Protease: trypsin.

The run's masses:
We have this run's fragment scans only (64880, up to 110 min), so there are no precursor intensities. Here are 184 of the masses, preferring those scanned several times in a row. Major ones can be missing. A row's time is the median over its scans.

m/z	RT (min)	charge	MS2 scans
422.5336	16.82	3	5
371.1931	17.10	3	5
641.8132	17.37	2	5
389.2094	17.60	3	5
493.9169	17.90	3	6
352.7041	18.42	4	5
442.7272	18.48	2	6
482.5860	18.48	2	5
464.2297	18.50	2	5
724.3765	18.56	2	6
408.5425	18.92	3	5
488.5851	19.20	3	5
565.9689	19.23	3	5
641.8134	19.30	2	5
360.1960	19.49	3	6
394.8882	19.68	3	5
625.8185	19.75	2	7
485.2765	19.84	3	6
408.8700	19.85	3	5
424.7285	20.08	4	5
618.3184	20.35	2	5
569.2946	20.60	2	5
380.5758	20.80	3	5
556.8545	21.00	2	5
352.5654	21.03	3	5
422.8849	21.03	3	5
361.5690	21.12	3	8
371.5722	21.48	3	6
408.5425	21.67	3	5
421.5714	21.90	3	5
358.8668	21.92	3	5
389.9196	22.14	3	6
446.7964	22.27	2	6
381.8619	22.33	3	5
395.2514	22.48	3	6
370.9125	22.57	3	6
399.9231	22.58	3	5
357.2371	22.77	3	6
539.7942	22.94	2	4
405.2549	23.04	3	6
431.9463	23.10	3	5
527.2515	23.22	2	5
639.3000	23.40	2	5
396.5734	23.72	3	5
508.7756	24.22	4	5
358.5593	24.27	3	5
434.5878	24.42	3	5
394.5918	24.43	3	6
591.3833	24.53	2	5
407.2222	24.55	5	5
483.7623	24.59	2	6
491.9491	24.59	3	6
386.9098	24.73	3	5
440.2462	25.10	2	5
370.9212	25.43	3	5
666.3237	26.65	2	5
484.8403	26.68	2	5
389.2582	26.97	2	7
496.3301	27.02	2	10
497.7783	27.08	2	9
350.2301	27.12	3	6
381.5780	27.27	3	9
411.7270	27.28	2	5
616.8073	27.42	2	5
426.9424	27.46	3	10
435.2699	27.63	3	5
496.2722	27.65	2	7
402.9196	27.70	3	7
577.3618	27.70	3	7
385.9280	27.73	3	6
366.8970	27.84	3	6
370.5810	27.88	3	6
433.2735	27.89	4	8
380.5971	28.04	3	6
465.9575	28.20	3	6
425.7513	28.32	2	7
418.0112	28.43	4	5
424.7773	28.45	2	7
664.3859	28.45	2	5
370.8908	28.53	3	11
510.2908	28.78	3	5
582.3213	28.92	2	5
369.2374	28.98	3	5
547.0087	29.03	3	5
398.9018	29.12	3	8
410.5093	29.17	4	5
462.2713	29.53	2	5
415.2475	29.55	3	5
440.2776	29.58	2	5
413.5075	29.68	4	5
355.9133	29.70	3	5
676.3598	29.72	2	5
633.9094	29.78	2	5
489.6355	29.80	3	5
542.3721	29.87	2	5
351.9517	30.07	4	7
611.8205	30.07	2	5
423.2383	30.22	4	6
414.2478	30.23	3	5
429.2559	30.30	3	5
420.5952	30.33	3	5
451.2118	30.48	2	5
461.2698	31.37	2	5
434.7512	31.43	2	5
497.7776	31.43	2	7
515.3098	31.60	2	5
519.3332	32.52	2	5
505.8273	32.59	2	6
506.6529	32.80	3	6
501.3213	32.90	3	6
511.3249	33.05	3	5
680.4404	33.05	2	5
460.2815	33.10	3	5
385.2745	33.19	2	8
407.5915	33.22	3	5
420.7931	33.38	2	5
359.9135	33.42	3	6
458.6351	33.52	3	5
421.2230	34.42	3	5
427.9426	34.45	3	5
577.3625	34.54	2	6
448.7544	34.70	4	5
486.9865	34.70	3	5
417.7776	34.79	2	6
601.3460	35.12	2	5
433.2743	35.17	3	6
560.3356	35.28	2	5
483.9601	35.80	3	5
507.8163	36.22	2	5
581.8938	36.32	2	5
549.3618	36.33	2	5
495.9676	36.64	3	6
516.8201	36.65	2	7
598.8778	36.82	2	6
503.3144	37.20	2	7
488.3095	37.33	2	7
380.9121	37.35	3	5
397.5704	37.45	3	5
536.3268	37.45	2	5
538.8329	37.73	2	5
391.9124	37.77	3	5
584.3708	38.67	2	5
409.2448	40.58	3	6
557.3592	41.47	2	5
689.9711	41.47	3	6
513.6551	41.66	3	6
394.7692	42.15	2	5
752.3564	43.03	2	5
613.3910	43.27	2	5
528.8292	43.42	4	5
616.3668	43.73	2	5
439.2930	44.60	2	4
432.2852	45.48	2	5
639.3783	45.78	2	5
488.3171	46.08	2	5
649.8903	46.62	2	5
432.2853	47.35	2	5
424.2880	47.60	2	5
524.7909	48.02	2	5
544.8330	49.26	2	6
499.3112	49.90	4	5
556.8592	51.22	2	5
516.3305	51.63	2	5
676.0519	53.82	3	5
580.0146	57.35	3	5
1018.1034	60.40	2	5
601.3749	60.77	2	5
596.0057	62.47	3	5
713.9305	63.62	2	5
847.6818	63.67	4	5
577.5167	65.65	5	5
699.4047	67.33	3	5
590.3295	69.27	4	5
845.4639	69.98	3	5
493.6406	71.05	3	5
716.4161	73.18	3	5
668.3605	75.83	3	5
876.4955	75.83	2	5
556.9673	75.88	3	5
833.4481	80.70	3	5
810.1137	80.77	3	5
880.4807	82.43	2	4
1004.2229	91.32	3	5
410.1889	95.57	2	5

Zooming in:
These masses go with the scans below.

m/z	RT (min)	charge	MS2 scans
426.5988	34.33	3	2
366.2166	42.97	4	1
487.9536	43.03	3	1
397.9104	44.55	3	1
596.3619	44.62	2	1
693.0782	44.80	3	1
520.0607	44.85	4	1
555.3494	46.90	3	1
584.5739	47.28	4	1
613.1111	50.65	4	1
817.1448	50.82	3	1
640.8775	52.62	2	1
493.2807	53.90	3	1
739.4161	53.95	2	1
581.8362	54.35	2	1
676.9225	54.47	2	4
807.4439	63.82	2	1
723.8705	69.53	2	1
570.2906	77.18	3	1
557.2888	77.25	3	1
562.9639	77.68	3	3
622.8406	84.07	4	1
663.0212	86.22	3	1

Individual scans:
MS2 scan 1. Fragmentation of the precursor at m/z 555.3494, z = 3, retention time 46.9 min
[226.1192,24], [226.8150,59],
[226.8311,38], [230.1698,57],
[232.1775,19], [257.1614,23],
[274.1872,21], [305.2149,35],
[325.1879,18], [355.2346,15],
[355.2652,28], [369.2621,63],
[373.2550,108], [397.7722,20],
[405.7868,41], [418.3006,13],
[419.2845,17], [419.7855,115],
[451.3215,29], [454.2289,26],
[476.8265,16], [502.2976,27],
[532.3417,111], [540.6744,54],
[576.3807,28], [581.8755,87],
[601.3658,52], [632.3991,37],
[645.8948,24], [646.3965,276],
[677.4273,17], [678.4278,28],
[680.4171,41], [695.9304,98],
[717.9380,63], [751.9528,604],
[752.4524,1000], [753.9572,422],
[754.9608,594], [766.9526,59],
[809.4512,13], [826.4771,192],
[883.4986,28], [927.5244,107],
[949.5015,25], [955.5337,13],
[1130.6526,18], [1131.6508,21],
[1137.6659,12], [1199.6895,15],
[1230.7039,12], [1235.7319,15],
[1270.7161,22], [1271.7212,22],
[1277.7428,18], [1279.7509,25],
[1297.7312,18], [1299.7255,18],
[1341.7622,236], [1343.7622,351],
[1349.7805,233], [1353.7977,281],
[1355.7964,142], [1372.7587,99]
Matched peaks: {"y2": 274.1872, "y3": 373.2550, "y4": 502.2976, "y5": 601.3658, "y7": 826.4771, "y8": 927.5244, "b1 2+": 369.2621, "b2 2+": 419.7855, "b4 2+": 532.3417, "b5 2+": 581.8755, "b6 2+": 646.3965, "b7 2+": 695.9304, "y2-NH3": 257.1614, "y7-NH3": 809.4512, "int(PQV)": 325.1879, "int(PQVE)": 454.2289, "intact tag": 305.2149}
Candidate peptides:
1) (+304.21)-K(+304.21)TPQVEVVR, probability 99%

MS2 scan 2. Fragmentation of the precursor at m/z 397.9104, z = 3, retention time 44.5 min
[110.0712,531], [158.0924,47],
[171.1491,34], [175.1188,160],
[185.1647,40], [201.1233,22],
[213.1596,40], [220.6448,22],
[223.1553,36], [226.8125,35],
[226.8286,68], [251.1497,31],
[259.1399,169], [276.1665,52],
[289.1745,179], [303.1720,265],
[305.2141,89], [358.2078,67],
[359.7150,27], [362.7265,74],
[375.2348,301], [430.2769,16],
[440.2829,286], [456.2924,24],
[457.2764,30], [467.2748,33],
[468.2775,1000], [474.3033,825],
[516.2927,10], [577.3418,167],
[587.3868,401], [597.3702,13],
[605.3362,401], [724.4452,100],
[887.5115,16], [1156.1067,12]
Matched peaks: {"y1": 175.1188, "y2": 276.1665, "y3": 375.2348, "y4": 474.3033, "y5": 587.3868, "y6": 724.4452, "y6 2+": 362.7265, "b1": 468.2775, "b2": 605.3362, "b2 2+": 303.1720, "b3 2+": 359.7150, "y1-NH3": 158.0924, "y2-NH3": 259.1399, "y3-NH3": 358.2078, "y4-H2O": 456.2924, "y4-NH3": 457.2764, "a1": 440.2829, "a2": 577.3418, "int(IV-CO)": 185.1647, "int(VT)": 201.1233, "int(IV)": 213.1596, "int(HI-CO)": 223.1553, "int(HI)": 251.1497, "H immonium": 110.0712, "intact tag": 305.2141}
Candidate peptides:
1) (+304.21)-YHIVVTR, probability 99%

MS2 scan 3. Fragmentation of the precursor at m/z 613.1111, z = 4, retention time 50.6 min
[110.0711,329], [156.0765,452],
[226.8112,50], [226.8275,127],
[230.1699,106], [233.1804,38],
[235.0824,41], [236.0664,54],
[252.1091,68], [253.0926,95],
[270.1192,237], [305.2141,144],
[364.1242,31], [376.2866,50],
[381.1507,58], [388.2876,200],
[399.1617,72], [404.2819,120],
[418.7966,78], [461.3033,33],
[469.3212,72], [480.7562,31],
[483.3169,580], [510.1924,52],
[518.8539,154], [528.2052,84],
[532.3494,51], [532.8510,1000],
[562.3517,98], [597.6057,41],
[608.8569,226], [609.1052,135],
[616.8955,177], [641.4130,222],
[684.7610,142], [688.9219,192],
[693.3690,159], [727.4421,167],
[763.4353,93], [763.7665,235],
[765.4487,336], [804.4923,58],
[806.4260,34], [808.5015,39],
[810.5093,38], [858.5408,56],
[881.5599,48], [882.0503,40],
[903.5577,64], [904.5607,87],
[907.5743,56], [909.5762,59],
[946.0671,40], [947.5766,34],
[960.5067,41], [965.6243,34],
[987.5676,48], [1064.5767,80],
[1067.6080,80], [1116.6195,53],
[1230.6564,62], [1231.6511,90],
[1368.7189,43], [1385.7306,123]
Matched peaks: {"y1": 156.0765, "y2": 270.1192, "y3": 399.1617, "y4": 528.2052, "y5": 960.5067, "y5 2+": 480.7562, "y10": 1385.7306, "y10 2+": 693.3690, "b1": 404.2819, "b2 2+": 418.7966, "b3": 965.6243, "b3 2+": 483.3169, "b4 2+": 532.8510, "b6 2+": 616.8955, "b8 2+": 688.9219, "b10 3+": 641.4130, "b12 3+": 727.4421, "b13 3+": 765.4487, "y2-H2O": 252.1091, "y2-NH3": 253.0926, "y3-H2O": 381.1507, "y4-H2O": 510.1924, "a1": 376.2866, "parent-NH3 4+": 608.8569, "int(K(+304.21)E)": 562.3517, "int(PAGSLK(+304.21))": 858.5408, "H immonium": 110.0711, "intact tag": 305.2141, "parent-NH3 4+ iso1": 609.1052}
Candidate peptides:
1) (+304.21)-VK(+304.21)EVPAGSLK(+304.21)EENH, probability 99%

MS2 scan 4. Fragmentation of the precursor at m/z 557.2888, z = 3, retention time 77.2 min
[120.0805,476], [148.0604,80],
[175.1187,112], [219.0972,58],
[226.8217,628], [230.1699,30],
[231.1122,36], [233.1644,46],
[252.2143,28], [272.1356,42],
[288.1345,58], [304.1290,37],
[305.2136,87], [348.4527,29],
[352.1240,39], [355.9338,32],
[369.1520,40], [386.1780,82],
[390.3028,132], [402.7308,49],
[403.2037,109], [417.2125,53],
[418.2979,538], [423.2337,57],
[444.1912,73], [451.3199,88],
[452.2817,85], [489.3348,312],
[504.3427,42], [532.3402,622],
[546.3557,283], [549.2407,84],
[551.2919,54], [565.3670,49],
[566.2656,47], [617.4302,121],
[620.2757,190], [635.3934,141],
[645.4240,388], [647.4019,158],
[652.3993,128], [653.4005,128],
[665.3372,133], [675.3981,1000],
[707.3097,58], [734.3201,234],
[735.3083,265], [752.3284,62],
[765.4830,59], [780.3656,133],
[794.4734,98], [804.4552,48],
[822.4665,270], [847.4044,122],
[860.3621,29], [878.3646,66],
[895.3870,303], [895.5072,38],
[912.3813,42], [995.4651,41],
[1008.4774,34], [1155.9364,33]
Matched peaks: none
Candidate peptides: unknown

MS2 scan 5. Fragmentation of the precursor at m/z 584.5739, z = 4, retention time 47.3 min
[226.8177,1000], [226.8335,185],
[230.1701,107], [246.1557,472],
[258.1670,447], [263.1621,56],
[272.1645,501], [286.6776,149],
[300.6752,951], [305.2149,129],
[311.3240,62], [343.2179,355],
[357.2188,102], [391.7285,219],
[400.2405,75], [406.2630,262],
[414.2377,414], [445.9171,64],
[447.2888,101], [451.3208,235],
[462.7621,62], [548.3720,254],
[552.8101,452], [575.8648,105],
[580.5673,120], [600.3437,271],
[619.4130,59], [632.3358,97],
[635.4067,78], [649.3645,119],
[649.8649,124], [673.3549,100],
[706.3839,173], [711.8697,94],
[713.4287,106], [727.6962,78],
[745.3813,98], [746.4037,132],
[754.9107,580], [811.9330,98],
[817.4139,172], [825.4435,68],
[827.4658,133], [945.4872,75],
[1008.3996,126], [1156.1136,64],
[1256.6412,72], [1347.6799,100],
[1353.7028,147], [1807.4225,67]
Matched peaks: {"y2": 246.1557, "y8 2+": 649.3645, "y9 2+": 706.3839, "y10 2+": 754.9107, "y11 2+": 811.9330, "b1": 406.2630, "b2 2+": 272.1645, "b3": 600.3437, "b3 2+": 300.6752, "b4": 713.4287, "b4 2+": 357.2188, "b5": 827.4658, "b5 2+": 414.2377, "b6 2+": 462.7621, "y10-NH3 2+": 746.4037, "b2-H2O 2+": 263.1621, "int(NK(+304.21)YD)": 825.4435, "intact tag": 305.2149, "y8 2+ iso1": 649.8649}
Candidate peptides:
1) (+304.21)-THGLNPNNLNK(+304.21)YDAR, probability 99%

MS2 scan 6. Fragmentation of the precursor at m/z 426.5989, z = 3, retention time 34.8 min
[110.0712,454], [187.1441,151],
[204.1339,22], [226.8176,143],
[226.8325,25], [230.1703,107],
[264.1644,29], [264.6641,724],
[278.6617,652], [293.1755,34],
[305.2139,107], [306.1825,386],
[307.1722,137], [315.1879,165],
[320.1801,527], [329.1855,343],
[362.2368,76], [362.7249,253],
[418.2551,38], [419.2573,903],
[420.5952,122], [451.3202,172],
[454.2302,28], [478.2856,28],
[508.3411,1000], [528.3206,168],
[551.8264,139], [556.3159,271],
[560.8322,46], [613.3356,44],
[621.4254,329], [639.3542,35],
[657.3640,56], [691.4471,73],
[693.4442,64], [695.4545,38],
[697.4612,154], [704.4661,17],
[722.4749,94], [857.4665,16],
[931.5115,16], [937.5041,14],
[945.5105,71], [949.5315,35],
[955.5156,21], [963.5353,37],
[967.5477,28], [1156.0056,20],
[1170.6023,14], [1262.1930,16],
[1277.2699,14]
Matched peaks: {"y1": 451.3202, "y2": 508.3411, "y3": 621.4254, "y4": 722.4749, "b1": 362.2368, "b2": 419.2573, "b3": 556.3159, "b3 2+": 278.6617, "b4": 657.3640, "b4 2+": 329.1855, "y4-H2O": 704.4661, "b4-H2O": 639.3542, "b4-H2O 2+": 320.1801, "a3": 528.3206, "parent-H2O 3+": 420.5952, "H immonium": 110.0712, "intact tag": 305.2139}
Candidate peptides:
1) (+304.21)-GGHTLGK(+304.21), probability 99%

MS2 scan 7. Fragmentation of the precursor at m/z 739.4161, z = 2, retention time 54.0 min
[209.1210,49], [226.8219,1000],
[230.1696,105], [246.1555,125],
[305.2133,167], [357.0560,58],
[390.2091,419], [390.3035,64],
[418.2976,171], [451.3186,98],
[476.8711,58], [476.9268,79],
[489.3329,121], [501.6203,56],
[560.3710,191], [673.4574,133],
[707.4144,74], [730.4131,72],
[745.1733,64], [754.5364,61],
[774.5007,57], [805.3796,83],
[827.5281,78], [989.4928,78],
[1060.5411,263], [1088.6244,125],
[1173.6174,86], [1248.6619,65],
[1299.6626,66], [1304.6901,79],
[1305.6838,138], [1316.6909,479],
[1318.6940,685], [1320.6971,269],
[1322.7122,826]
Matched peaks: {"y3": 390.2091, "y7": 805.3796, "y9": 989.4928, "y10": 1060.5411, "b1": 418.2976, "b2": 489.3329, "b3": 560.3710, "b4": 673.4574, "b5": 774.5007, "b8": 1088.6244, "b6-H2O": 827.5281, "a1": 390.3035, "parent-H2O 2+": 730.4131, "intact tag": 305.2133}
Candidate peptides:
1) (+304.21)-LAAITAQDSQR, probability 99%

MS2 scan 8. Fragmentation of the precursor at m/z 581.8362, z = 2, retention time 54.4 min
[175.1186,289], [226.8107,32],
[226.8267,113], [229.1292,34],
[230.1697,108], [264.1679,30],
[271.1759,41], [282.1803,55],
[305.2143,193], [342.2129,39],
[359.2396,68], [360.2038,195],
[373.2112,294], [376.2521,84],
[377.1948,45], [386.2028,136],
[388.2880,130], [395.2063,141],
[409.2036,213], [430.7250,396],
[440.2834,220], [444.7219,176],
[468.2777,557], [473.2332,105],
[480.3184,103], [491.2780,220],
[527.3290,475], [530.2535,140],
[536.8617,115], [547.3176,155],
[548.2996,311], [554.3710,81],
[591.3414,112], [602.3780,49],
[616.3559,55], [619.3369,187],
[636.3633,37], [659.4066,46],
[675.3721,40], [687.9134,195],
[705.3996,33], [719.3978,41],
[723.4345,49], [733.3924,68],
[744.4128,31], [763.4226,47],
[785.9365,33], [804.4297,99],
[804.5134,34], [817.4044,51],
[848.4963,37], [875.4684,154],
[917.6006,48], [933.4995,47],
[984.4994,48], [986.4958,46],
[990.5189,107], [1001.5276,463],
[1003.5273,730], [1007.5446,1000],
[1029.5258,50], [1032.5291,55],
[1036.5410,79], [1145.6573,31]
Matched peaks: {"y1": 175.1186, "y3": 359.2396, "y5": 616.3559, "y6": 744.4128, "b2": 547.3176, "b3": 733.3924, "b4": 804.4297, "b5": 875.4684, "y2-NH3": 271.1759, "y3-NH3": 342.2129, "a3": 705.3996, "intact tag": 305.2143}
Candidate peptides:
1) (+304.21)-NQWAALR, probability 90%

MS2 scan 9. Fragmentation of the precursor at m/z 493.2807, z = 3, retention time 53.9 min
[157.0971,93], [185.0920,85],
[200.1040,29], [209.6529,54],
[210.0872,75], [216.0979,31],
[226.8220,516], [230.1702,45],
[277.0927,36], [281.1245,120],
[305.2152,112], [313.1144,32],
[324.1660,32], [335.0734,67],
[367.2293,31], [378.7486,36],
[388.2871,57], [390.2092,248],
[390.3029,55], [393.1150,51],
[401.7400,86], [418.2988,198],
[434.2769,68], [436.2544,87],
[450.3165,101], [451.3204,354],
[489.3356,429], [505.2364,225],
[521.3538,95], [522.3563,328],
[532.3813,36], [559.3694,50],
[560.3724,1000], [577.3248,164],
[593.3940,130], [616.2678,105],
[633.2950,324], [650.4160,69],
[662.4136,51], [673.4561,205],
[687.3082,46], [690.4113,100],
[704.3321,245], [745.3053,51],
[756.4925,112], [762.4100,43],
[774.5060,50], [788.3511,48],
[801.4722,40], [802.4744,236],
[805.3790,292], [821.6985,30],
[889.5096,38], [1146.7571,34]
The same neutral mass as scan 7, in a different charge state and at about the same time. The peaks in common include scan 7's b1, b2, b3, b4, b5, y3 and y7.
Matched peaks: {"y3": 390.2092, "y4": 505.2364, "y5": 633.2950, "y6": 704.3321, "y7": 805.3790, "b1": 418.2988, "b2": 489.3356, "b3": 560.3724, "b4": 673.4561, "b5": 774.5060, "y5-NH3": 616.2678, "y6-NH3": 687.3082, "y7-NH3": 788.3511, "b5-H2O": 756.4925, "a1": 390.3029, "a3": 532.3813, "int(AQ)": 200.1040, "int(SQ)": 216.0979, "intact tag": 305.2152}
Candidate peptides:
1) (+304.21)-LAAITAQDSQR, probability 99%

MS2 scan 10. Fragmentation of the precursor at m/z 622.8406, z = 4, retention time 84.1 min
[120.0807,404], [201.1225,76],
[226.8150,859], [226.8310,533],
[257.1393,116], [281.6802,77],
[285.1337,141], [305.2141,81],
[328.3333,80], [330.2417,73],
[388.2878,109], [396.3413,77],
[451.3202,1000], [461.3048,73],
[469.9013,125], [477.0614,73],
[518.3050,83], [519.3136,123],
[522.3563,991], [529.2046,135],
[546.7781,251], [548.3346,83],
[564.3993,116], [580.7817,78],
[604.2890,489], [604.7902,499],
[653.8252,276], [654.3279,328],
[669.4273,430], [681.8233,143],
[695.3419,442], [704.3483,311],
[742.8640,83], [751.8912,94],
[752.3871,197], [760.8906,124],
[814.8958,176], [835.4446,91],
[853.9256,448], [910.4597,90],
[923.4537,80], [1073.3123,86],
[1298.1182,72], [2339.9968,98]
Matched peaks: {"y1": 451.3202, "y2": 522.3563, "y3": 669.4273, "b2": 285.1337, "b4": 529.2046, "b6 2+": 546.7781, "b7 2+": 604.2890, "b8 2+": 653.8252, "b9 2+": 704.3483, "b9 3+": 469.9013, "b10 2+": 760.8906, "b12 2+": 853.9256, "b13 2+": 910.4597, "b9-H2O 2+": 695.3419, "b10-H2O 2+": 751.8912, "a2": 257.1393, "int(VT)": 201.1225, "int(K(+304.21)D)": 548.3346, "F immonium": 120.0807, "intact tag": 305.2141, "b7 2+ iso1": 604.7902, "b8 2+ iso1": 654.3279}
Candidate peptides:
1) HFDEMK(+304.21)DVTIADLFAK(+304.21), probability 99%

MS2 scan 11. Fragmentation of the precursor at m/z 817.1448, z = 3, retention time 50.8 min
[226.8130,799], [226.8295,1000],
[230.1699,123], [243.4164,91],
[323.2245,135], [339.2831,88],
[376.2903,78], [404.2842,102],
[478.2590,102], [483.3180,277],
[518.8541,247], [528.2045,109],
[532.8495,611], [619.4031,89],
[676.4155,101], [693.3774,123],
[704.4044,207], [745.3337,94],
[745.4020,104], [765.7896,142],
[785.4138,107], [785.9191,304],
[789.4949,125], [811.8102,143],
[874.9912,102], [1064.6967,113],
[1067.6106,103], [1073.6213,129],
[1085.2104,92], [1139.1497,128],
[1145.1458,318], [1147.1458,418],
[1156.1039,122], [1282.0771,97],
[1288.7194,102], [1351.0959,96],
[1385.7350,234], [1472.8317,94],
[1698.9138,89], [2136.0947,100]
Same neutral mass as scan 3, at another charge and at about the same time. Recurring here: that scan's b1, b3 2+, b4 2+, y4, y10 and y10 2+.
Matched peaks: {"y4": 528.2045, "y10": 1385.7350, "y10 2+": 693.3774, "b1": 404.2842, "b3 2+": 483.3180, "b4": 1064.6967, "b4 2+": 532.8495, "a1": 376.2903}
Candidate peptides:
1) (+304.21)-VK(+304.21)EVPAGSLK(+304.21)EENH, probability 90%

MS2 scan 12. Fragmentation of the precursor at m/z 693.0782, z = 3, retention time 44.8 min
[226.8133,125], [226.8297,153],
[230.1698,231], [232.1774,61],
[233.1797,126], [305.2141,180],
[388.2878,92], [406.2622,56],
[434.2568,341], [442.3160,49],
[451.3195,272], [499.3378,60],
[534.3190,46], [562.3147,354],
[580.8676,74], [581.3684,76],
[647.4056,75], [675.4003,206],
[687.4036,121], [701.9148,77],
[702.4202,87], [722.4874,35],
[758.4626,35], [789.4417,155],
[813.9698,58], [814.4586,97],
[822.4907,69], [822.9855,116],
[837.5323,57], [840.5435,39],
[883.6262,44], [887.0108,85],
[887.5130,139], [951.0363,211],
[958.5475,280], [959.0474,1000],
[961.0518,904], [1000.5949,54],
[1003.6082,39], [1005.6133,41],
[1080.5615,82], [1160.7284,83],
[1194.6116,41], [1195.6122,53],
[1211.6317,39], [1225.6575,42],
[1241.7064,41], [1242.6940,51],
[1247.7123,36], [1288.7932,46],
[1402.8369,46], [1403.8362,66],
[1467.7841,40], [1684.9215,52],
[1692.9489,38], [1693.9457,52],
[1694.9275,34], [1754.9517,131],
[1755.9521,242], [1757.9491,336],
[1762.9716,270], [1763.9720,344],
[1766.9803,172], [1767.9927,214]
Matched peaks: {"y1": 451.3195, "y2": 883.6262, "y2 2+": 442.3160, "y3 2+": 499.3378, "y4": 1160.7284, "y4 2+": 580.8676, "y5": 1288.7932, "y6": 1402.8369, "y6 2+": 701.9148, "y7 2+": 758.4626, "y8 2+": 822.4907, "b1": 434.2568, "b2": 562.3147, "b3": 675.4003, "b4": 789.4417, "b6": 1080.5615, "b7": 1194.6116, "b8 2+": 813.9698, "a1": 406.2622, "a2": 534.3190, "a3": 647.4056, "parent-NH3 3+": 687.4036, "intact tag": 305.2141, "y4 2+ iso1": 581.3684, "y6 2+ iso1": 702.4202, "y8 2+ iso1": 822.9855, "b7 iso1": 1195.6122, "y6 iso1": 1403.8362}
Candidate peptides:
1) (+304.21)-EQINQYNK(+304.21)K(+304.21), probability 99%

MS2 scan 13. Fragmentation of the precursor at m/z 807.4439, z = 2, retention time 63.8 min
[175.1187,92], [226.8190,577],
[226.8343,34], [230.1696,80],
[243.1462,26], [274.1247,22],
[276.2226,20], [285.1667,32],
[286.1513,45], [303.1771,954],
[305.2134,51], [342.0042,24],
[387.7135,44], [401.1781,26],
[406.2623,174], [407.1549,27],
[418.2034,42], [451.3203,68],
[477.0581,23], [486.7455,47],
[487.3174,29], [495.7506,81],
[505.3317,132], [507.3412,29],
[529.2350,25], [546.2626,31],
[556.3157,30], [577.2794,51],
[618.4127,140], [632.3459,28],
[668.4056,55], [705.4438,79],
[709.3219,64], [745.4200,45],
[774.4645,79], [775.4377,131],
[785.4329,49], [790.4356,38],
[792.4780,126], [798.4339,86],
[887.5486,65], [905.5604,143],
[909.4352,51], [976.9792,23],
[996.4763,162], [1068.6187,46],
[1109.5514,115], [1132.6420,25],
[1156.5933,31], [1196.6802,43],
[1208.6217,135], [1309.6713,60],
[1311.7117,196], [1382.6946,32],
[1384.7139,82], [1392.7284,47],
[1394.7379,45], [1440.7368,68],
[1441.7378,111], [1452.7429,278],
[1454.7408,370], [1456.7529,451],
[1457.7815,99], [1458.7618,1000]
Matched peaks: {"y1": 175.1187, "y2": 303.1771, "y3": 418.2034, "y4": 546.2626, "y5": 709.3219, "y7": 909.4352, "y8": 996.4763, "y9": 1109.5514, "y10": 1208.6217, "b1": 406.2623, "b2": 505.3317, "b3": 618.4127, "b4": 705.4438, "b5": 792.4780, "b6": 905.5604, "b7": 1068.6187, "b8": 1196.6802, "b9": 1311.7117, "y2-H2O": 285.1667, "y2-NH3": 286.1513, "y3-NH3": 401.1781, "y4-NH3": 529.2350, "b2-H2O": 487.3174, "b5-H2O": 774.4645, "b6-H2O": 887.5486, "parent-H2O 2+": 798.4339, "int(YQD)": 407.1549, "intact tag": 305.2134}
Candidate peptides:
1) (+304.21)-TVLSSIYQDQR, probability 99%

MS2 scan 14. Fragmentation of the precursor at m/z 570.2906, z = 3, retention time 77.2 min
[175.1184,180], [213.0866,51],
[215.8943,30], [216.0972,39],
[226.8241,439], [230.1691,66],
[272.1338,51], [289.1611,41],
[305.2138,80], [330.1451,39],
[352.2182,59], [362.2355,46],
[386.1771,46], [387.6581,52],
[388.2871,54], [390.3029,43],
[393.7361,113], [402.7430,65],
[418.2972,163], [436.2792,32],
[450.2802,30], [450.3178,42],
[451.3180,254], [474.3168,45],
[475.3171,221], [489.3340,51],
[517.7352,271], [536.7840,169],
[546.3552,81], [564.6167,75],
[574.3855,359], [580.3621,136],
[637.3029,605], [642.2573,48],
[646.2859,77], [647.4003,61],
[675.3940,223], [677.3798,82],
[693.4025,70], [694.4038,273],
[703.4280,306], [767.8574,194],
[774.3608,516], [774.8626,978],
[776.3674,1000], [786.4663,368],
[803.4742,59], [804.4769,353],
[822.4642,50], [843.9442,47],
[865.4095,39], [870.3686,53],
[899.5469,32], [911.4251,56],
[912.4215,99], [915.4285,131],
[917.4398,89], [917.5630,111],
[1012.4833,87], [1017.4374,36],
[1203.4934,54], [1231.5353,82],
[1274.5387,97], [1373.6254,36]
Matched peaks: {"y1": 175.1184, "y2": 289.1611, "y5": 637.3029, "y6 2+": 387.6581, "y8 2+": 517.7352, "y11 2+": 646.2859, "b1": 418.2972, "b2": 489.3340, "b3": 546.3552, "b4": 675.3940, "b5": 822.4642, "y2-NH3": 272.1338, "y3-NH3": 386.1771, "y7-NH3": 870.3686, "y8-NH3": 1017.4374, "y10-NH3": 1203.4934, "y11-NH3": 1274.5387, "a1": 390.3029, "a4": 647.4003, "parent-NH3 3+": 564.6167, "intact tag": 305.2138}
Candidate peptides:
1) (+304.21)-LAGEFLDAYNNR and a sodium ion in place of a proton (+21.982 Da), position not fixed by the fragments, probability 90%

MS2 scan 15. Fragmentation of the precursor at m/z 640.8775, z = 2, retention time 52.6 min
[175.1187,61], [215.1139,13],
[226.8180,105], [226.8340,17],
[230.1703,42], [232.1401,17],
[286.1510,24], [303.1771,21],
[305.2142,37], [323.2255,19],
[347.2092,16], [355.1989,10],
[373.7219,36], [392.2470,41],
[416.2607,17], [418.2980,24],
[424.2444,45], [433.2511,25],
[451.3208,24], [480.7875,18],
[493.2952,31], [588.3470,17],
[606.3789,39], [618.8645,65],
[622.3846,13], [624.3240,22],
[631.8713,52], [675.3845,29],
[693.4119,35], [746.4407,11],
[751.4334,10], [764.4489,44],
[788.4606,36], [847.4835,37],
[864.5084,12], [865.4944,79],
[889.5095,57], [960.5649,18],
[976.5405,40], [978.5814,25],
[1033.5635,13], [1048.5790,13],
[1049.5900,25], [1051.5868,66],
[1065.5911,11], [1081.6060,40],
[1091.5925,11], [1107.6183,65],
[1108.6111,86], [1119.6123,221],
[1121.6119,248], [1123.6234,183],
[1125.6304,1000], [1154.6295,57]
Matched peaks: {"y1": 175.1187, "y2": 232.1401, "y3": 303.1771, "y4": 416.2607, "y6": 588.3470, "y7": 675.3845, "y8": 788.4606, "y9": 889.5095, "b1": 392.2470, "b2": 493.2952, "b3": 606.3789, "b4": 693.4119, "b5": 764.4489, "b6": 865.4944, "b7": 978.5814, "y2-NH3": 215.1139, "y3-NH3": 286.1510, "b5-H2O": 746.4407, "b6-H2O": 847.4835, "b7-H2O": 960.5649, "parent-H2O 2+": 631.8713, "intact tag": 305.2142}
Candidate peptides:
1) (+304.21)-STLSATLAGR, probability 99%

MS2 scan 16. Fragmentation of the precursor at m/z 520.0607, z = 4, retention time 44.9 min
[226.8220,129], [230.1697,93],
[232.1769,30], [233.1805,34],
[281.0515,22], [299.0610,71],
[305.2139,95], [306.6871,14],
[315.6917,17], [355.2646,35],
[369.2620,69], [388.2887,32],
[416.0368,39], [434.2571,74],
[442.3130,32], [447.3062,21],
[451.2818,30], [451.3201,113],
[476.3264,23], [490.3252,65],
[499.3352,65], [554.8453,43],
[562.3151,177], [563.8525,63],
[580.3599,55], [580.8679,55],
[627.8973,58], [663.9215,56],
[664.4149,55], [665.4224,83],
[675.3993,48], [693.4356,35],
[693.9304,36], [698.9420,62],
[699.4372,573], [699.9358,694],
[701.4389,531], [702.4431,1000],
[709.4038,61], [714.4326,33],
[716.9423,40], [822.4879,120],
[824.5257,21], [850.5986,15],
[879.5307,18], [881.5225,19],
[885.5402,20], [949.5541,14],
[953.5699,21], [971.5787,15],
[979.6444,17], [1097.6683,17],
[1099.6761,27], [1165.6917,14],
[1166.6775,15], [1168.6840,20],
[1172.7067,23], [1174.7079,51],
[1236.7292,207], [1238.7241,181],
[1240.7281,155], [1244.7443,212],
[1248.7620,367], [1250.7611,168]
Same neutral mass as scan 12, in a different charge state and at about the same time. Shared peaks include scan 12's b1, b2, b3, y1, y2 2+, y3 2+, y4 2+ and y8 2+.
Matched peaks: {"y1": 451.3201, "y2 2+": 442.3130, "y3 2+": 499.3352, "y4 2+": 580.8679, "y8 2+": 822.4879, "b1": 434.2571, "b2": 562.3151, "b3": 675.3993, "intact tag": 305.2139}
Candidate peptides:
1) (+304.21)-EQINQYNK(+304.21)K(+304.21), probability 90%

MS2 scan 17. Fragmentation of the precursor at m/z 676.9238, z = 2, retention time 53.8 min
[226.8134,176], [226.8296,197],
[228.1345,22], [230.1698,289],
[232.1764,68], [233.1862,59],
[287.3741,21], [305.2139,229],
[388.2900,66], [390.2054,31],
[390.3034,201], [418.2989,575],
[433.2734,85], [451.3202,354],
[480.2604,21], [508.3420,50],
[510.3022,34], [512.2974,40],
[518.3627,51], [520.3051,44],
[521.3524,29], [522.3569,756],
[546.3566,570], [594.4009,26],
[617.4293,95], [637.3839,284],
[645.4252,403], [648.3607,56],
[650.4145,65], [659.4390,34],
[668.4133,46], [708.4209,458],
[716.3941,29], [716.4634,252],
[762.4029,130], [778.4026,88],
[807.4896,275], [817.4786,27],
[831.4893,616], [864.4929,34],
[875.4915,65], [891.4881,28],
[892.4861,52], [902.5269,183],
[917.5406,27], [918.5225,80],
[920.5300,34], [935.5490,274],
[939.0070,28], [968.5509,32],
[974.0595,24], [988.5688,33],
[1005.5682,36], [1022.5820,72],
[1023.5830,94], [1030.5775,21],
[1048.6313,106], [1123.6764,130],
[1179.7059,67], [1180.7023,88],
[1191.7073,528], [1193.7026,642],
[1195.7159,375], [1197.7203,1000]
Matched peaks: {"y1": 451.3202, "y2": 522.3569, "y3": 637.3839, "y4": 708.4209, "y5": 807.4896, "y6": 935.5490, "b1": 418.2989, "b2": 546.3566, "b3": 645.4252, "b4": 716.4634, "b5": 831.4893, "b6": 902.5269, "y6-H2O": 917.5406, "y6-NH3": 918.5225, "a1": 390.3034, "a2": 518.3627, "a3": 617.4293, "parent-NH3 2+": 668.4133, "int(QV)": 228.1345, "intact tag": 305.2139}
Candidate peptides:
1) (+304.21)-LQVADAK(+304.21), probability 99%

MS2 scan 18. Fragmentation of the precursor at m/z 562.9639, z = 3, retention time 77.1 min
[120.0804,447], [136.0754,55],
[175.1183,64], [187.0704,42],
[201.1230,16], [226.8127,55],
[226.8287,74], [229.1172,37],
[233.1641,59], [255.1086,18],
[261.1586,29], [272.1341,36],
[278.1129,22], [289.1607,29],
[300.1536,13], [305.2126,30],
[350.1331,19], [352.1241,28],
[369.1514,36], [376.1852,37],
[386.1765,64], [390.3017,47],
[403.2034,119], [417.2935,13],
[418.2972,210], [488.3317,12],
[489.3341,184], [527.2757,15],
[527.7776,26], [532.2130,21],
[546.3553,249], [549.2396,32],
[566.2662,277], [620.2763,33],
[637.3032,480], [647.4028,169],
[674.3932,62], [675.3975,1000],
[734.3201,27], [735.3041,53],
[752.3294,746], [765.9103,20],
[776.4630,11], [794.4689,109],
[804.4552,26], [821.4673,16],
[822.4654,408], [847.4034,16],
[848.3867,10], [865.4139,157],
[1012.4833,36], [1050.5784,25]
Relative to scan 14, the neutral mass is about 21.98 Da lighter. The peaks in common include scan 14's b1, b2, b3, b4, b5, y1, y2 and y5.
Matched peaks: {"y1": 175.1183, "y2": 289.1607, "y3": 403.2034, "y4": 566.2662, "y5": 637.3032, "y6": 752.3294, "y7": 865.4139, "y8": 1012.4833, "b1": 418.2972, "b2": 489.3341, "b3": 546.3553, "b4": 675.3975, "b5": 822.4654, "b7": 1050.5784, "y2-NH3": 272.1341, "y3-NH3": 386.1765, "y4-NH3": 549.2396, "y5-NH3": 620.2763, "y6-H2O": 734.3201, "y6-NH3": 735.3041, "y7-H2O": 847.4034, "y7-NH3": 848.3867, "b5-H2O": 804.4552, "a1": 390.3017, "a4": 647.4028, "a5": 794.4689, "int(GE)": 187.0704, "int(LD-CO)": 201.1230, "int(LD)": 229.1172, "int(FL-CO)": 233.1641, "int(FL)": 261.1586, "int(YN)": 278.1129, "int(LDA)": 300.1536, "int(DAY)": 350.1331, "int(FLD)": 376.1852, "F immonium": 120.0804, "Y immonium": 136.0754, "intact tag": 305.2126}
Candidate peptides:
1) (+304.21)-LAGEFLDAYNNR, probability 99%

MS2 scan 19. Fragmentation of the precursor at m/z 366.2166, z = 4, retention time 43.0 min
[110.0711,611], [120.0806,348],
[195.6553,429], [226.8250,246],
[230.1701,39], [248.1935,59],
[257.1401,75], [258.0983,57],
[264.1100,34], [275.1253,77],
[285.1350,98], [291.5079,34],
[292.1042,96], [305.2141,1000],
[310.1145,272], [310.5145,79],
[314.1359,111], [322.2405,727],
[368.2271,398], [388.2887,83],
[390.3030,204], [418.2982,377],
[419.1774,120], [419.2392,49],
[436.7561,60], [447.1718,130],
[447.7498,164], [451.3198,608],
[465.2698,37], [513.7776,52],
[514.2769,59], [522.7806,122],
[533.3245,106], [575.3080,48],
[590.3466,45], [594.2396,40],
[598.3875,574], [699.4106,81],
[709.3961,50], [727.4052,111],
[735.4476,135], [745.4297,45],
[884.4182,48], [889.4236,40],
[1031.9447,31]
Matched peaks: {"y1": 451.3198, "y2": 598.3875, "y3": 735.4476, "y3 2+": 368.2271, "y4 2+": 436.7561, "y4 3+": 291.5079, "y5 2+": 465.2698, "y5 3+": 310.5145, "y6 2+": 522.7806, "b1": 418.2982, "b2": 533.3245, "b3": 590.3466, "b4": 727.4052, "y6-H2O 2+": 513.7776, "b4-H2O": 709.3961, "a1": 390.3030, "a4": 699.4106, "int(HF-CO)": 257.1401, "int(HH)": 275.1253, "int(HF)": 285.1350, "int(DGH)": 310.1145, "int(DGHH)": 447.1718, "H immonium": 110.0711, "F immonium": 120.0806, "intact tag": 305.2141, "y6-H2O 2+ iso1": 514.2769}
Candidate peptides:
1) (+304.21)-IDGHHFK(+304.21), probability 99%

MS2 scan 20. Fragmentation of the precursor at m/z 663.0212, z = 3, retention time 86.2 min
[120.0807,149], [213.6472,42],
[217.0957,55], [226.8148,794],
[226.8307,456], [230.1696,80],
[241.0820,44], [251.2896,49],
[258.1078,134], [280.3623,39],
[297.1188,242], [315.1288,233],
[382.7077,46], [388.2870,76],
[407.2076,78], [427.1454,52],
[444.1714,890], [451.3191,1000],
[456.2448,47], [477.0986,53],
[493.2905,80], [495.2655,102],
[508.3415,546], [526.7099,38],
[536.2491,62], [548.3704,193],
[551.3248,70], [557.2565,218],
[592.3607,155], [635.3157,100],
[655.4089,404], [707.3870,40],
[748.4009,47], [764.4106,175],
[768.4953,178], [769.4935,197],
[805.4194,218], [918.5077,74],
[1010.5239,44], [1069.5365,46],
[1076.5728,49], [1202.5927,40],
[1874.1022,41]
Matched peaks: {"y3": 407.2076, "y4": 536.2491, "y5": 635.3157, "y6": 748.4009, "y7": 805.4194, "y8": 918.5077, "y10": 1076.5728, "b2": 493.2905, "b3": 592.3607, "b4": 707.3870, "b5": 764.4106, "b8": 1069.5365, "F immonium": 120.0807}
Candidate peptides:
1) (+304.21)-TSVN(+0.98)GFSALGLVEMTR, probability 98%

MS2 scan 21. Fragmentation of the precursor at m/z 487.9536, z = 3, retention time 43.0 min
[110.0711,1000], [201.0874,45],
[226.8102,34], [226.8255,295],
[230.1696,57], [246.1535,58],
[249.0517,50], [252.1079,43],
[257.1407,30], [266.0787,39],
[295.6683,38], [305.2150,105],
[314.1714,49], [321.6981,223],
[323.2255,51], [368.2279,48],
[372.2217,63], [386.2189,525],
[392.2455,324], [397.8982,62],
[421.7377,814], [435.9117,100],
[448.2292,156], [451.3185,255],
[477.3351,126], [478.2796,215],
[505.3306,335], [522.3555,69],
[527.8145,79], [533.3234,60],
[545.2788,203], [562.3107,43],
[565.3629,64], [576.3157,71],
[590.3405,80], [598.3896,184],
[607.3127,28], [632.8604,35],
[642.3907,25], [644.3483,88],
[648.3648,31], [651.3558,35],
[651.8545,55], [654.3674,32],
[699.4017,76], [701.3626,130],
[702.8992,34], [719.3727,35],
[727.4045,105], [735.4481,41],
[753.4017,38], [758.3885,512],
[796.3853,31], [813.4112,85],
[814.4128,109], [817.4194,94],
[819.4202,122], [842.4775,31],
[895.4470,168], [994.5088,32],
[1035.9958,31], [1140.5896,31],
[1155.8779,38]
The same neutral mass as scan 19, in a different charge state and at about the same time. Recurring here: scan 19's b2, b3, b4, y1, y2, y3 and y3 2+.
Matched peaks: {"y1": 451.3185, "y2": 598.3896, "y3": 735.4481, "y3 2+": 368.2279, "b2": 533.3234, "b3": 590.3405, "b4": 727.4045, "a2": 505.3306, "H immonium": 110.0711, "intact tag": 305.2150}
Candidate peptides:
1) (+304.21)-IDGHHFK(+304.21), probability 95%
Further peaks fit a co-eluting peptide: (+304.21)-SLHEALVHGGVANNAR, charge 4, m/z 488.02; its peaks: y2 246.1535, y5 545.2788, b3 642.3907, y6 644.3483, y7 701.3626, y8 758.3885, y9 895.4470

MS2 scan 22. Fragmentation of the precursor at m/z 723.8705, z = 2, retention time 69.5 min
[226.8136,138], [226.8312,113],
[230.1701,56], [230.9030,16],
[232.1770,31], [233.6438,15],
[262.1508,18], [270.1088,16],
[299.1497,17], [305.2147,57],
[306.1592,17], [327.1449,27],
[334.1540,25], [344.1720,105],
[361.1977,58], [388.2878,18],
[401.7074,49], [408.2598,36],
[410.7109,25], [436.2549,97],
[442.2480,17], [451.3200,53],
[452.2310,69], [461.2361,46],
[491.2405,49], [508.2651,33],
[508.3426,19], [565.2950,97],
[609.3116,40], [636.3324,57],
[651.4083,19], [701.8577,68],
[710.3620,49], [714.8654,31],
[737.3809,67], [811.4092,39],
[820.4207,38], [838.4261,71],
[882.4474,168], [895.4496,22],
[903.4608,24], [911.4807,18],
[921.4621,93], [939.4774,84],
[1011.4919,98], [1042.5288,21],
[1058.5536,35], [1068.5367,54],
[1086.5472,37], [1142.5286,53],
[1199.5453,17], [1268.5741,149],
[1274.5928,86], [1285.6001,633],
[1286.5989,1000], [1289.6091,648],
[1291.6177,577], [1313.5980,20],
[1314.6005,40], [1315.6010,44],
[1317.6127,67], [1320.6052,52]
Matched peaks: {"y2": 361.1977, "y3": 508.2651, "y4": 609.3116, "y5": 710.3620, "y6": 811.4092, "y7": 882.4474, "y8": 1011.4919, "b1": 436.2549, "b2": 565.2950, "b3": 636.3324, "b4": 737.3809, "b5": 838.4261, "b6": 939.4774, "b7": 1086.5472, "y2-NH3": 344.1720, "y3-NH3": 491.2405, "b5-H2O": 820.4207, "b6-H2O": 921.4621, "b7-H2O": 1068.5367, "a1": 408.2598, "a6": 911.4807, "a7": 1058.5536, "parent-H2O 2+": 714.8654, "intact tag": 305.2147}
Candidate peptides:
1) (+304.21)-MEATTTFWR, probability 99%

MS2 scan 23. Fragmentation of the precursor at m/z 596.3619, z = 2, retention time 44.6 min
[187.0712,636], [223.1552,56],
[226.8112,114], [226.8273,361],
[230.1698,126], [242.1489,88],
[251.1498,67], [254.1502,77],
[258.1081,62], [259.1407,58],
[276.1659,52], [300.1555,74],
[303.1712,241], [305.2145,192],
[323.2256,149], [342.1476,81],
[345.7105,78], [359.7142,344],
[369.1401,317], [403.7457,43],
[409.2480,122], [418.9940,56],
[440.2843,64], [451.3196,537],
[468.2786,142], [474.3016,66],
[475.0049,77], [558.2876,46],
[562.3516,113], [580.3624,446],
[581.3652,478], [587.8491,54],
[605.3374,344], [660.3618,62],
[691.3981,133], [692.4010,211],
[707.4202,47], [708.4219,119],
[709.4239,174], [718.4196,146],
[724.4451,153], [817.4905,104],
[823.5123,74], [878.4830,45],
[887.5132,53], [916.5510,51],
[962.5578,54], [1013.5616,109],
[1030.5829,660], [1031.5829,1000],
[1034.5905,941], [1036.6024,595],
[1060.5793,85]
The same neutral mass as scan 2, in a different charge state and at about the same time. Shared peaks include scan 2's b1, b2, y2, y4 and y6.
Matched peaks: {"y2": 276.1659, "y4": 474.3016, "y6": 724.4451, "b1": 468.2786, "b2": 605.3374, "b3": 718.4196, "b4": 817.4905, "b4 2+": 409.2480, "b5": 916.5510, "y2-NH3": 259.1407, "y6-NH3": 707.4202, "a1": 440.2843, "parent-NH3 2+": 587.8491, "intact tag": 305.2145}
Candidate peptides:
1) (+304.21)-YHIVVTR, probability 90%

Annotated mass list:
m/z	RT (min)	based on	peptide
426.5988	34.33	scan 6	(+304.21)-GGHTLGK(+304.21)
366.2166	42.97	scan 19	(+304.21)-IDGHHFK(+304.21)
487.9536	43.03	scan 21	(+304.21)-IDGHHFK(+304.21)
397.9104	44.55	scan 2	(+304.21)-YHIVVTR
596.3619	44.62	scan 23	(+304.21)-YHIVVTR
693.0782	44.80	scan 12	(+304.21)-EQINQYNK(+304.21)K(+304.21)
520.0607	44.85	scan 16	(+304.21)-EQINQYNK(+304.21)K(+304.21)
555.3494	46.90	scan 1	(+304.21)-K(+304.21)TPQVEVVR
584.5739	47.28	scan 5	(+304.21)-THGLNPNNLNK(+304.21)YDAR
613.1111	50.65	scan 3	(+304.21)-VK(+304.21)EVPAGSLK(+304.21)EENH
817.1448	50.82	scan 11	(+304.21)-VK(+304.21)EVPAGSLK(+304.21)EENH
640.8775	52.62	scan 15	(+304.21)-STLSATLAGR
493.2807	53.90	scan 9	(+304.21)-LAAITAQDSQR
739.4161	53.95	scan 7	(+304.21)-LAAITAQDSQR
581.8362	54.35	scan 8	(+304.21)-NQWAALR
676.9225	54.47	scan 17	(+304.21)-LQVADAK(+304.21)
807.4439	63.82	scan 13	(+304.21)-TVLSSIYQDQR
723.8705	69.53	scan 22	(+304.21)-MEATTTFWR
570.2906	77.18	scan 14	(+304.21)-LAGEFLDAYNNR + a sodium ion in place of a proton (+21.982 Da) (site open)
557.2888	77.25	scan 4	unknown
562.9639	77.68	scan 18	(+304.21)-LAGEFLDAYNNR
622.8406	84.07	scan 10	HFDEMK(+304.21)DVTIADLFAK(+304.21)
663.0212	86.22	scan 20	(+304.21)-TSVN(+0.98)GFSALGLVEMTR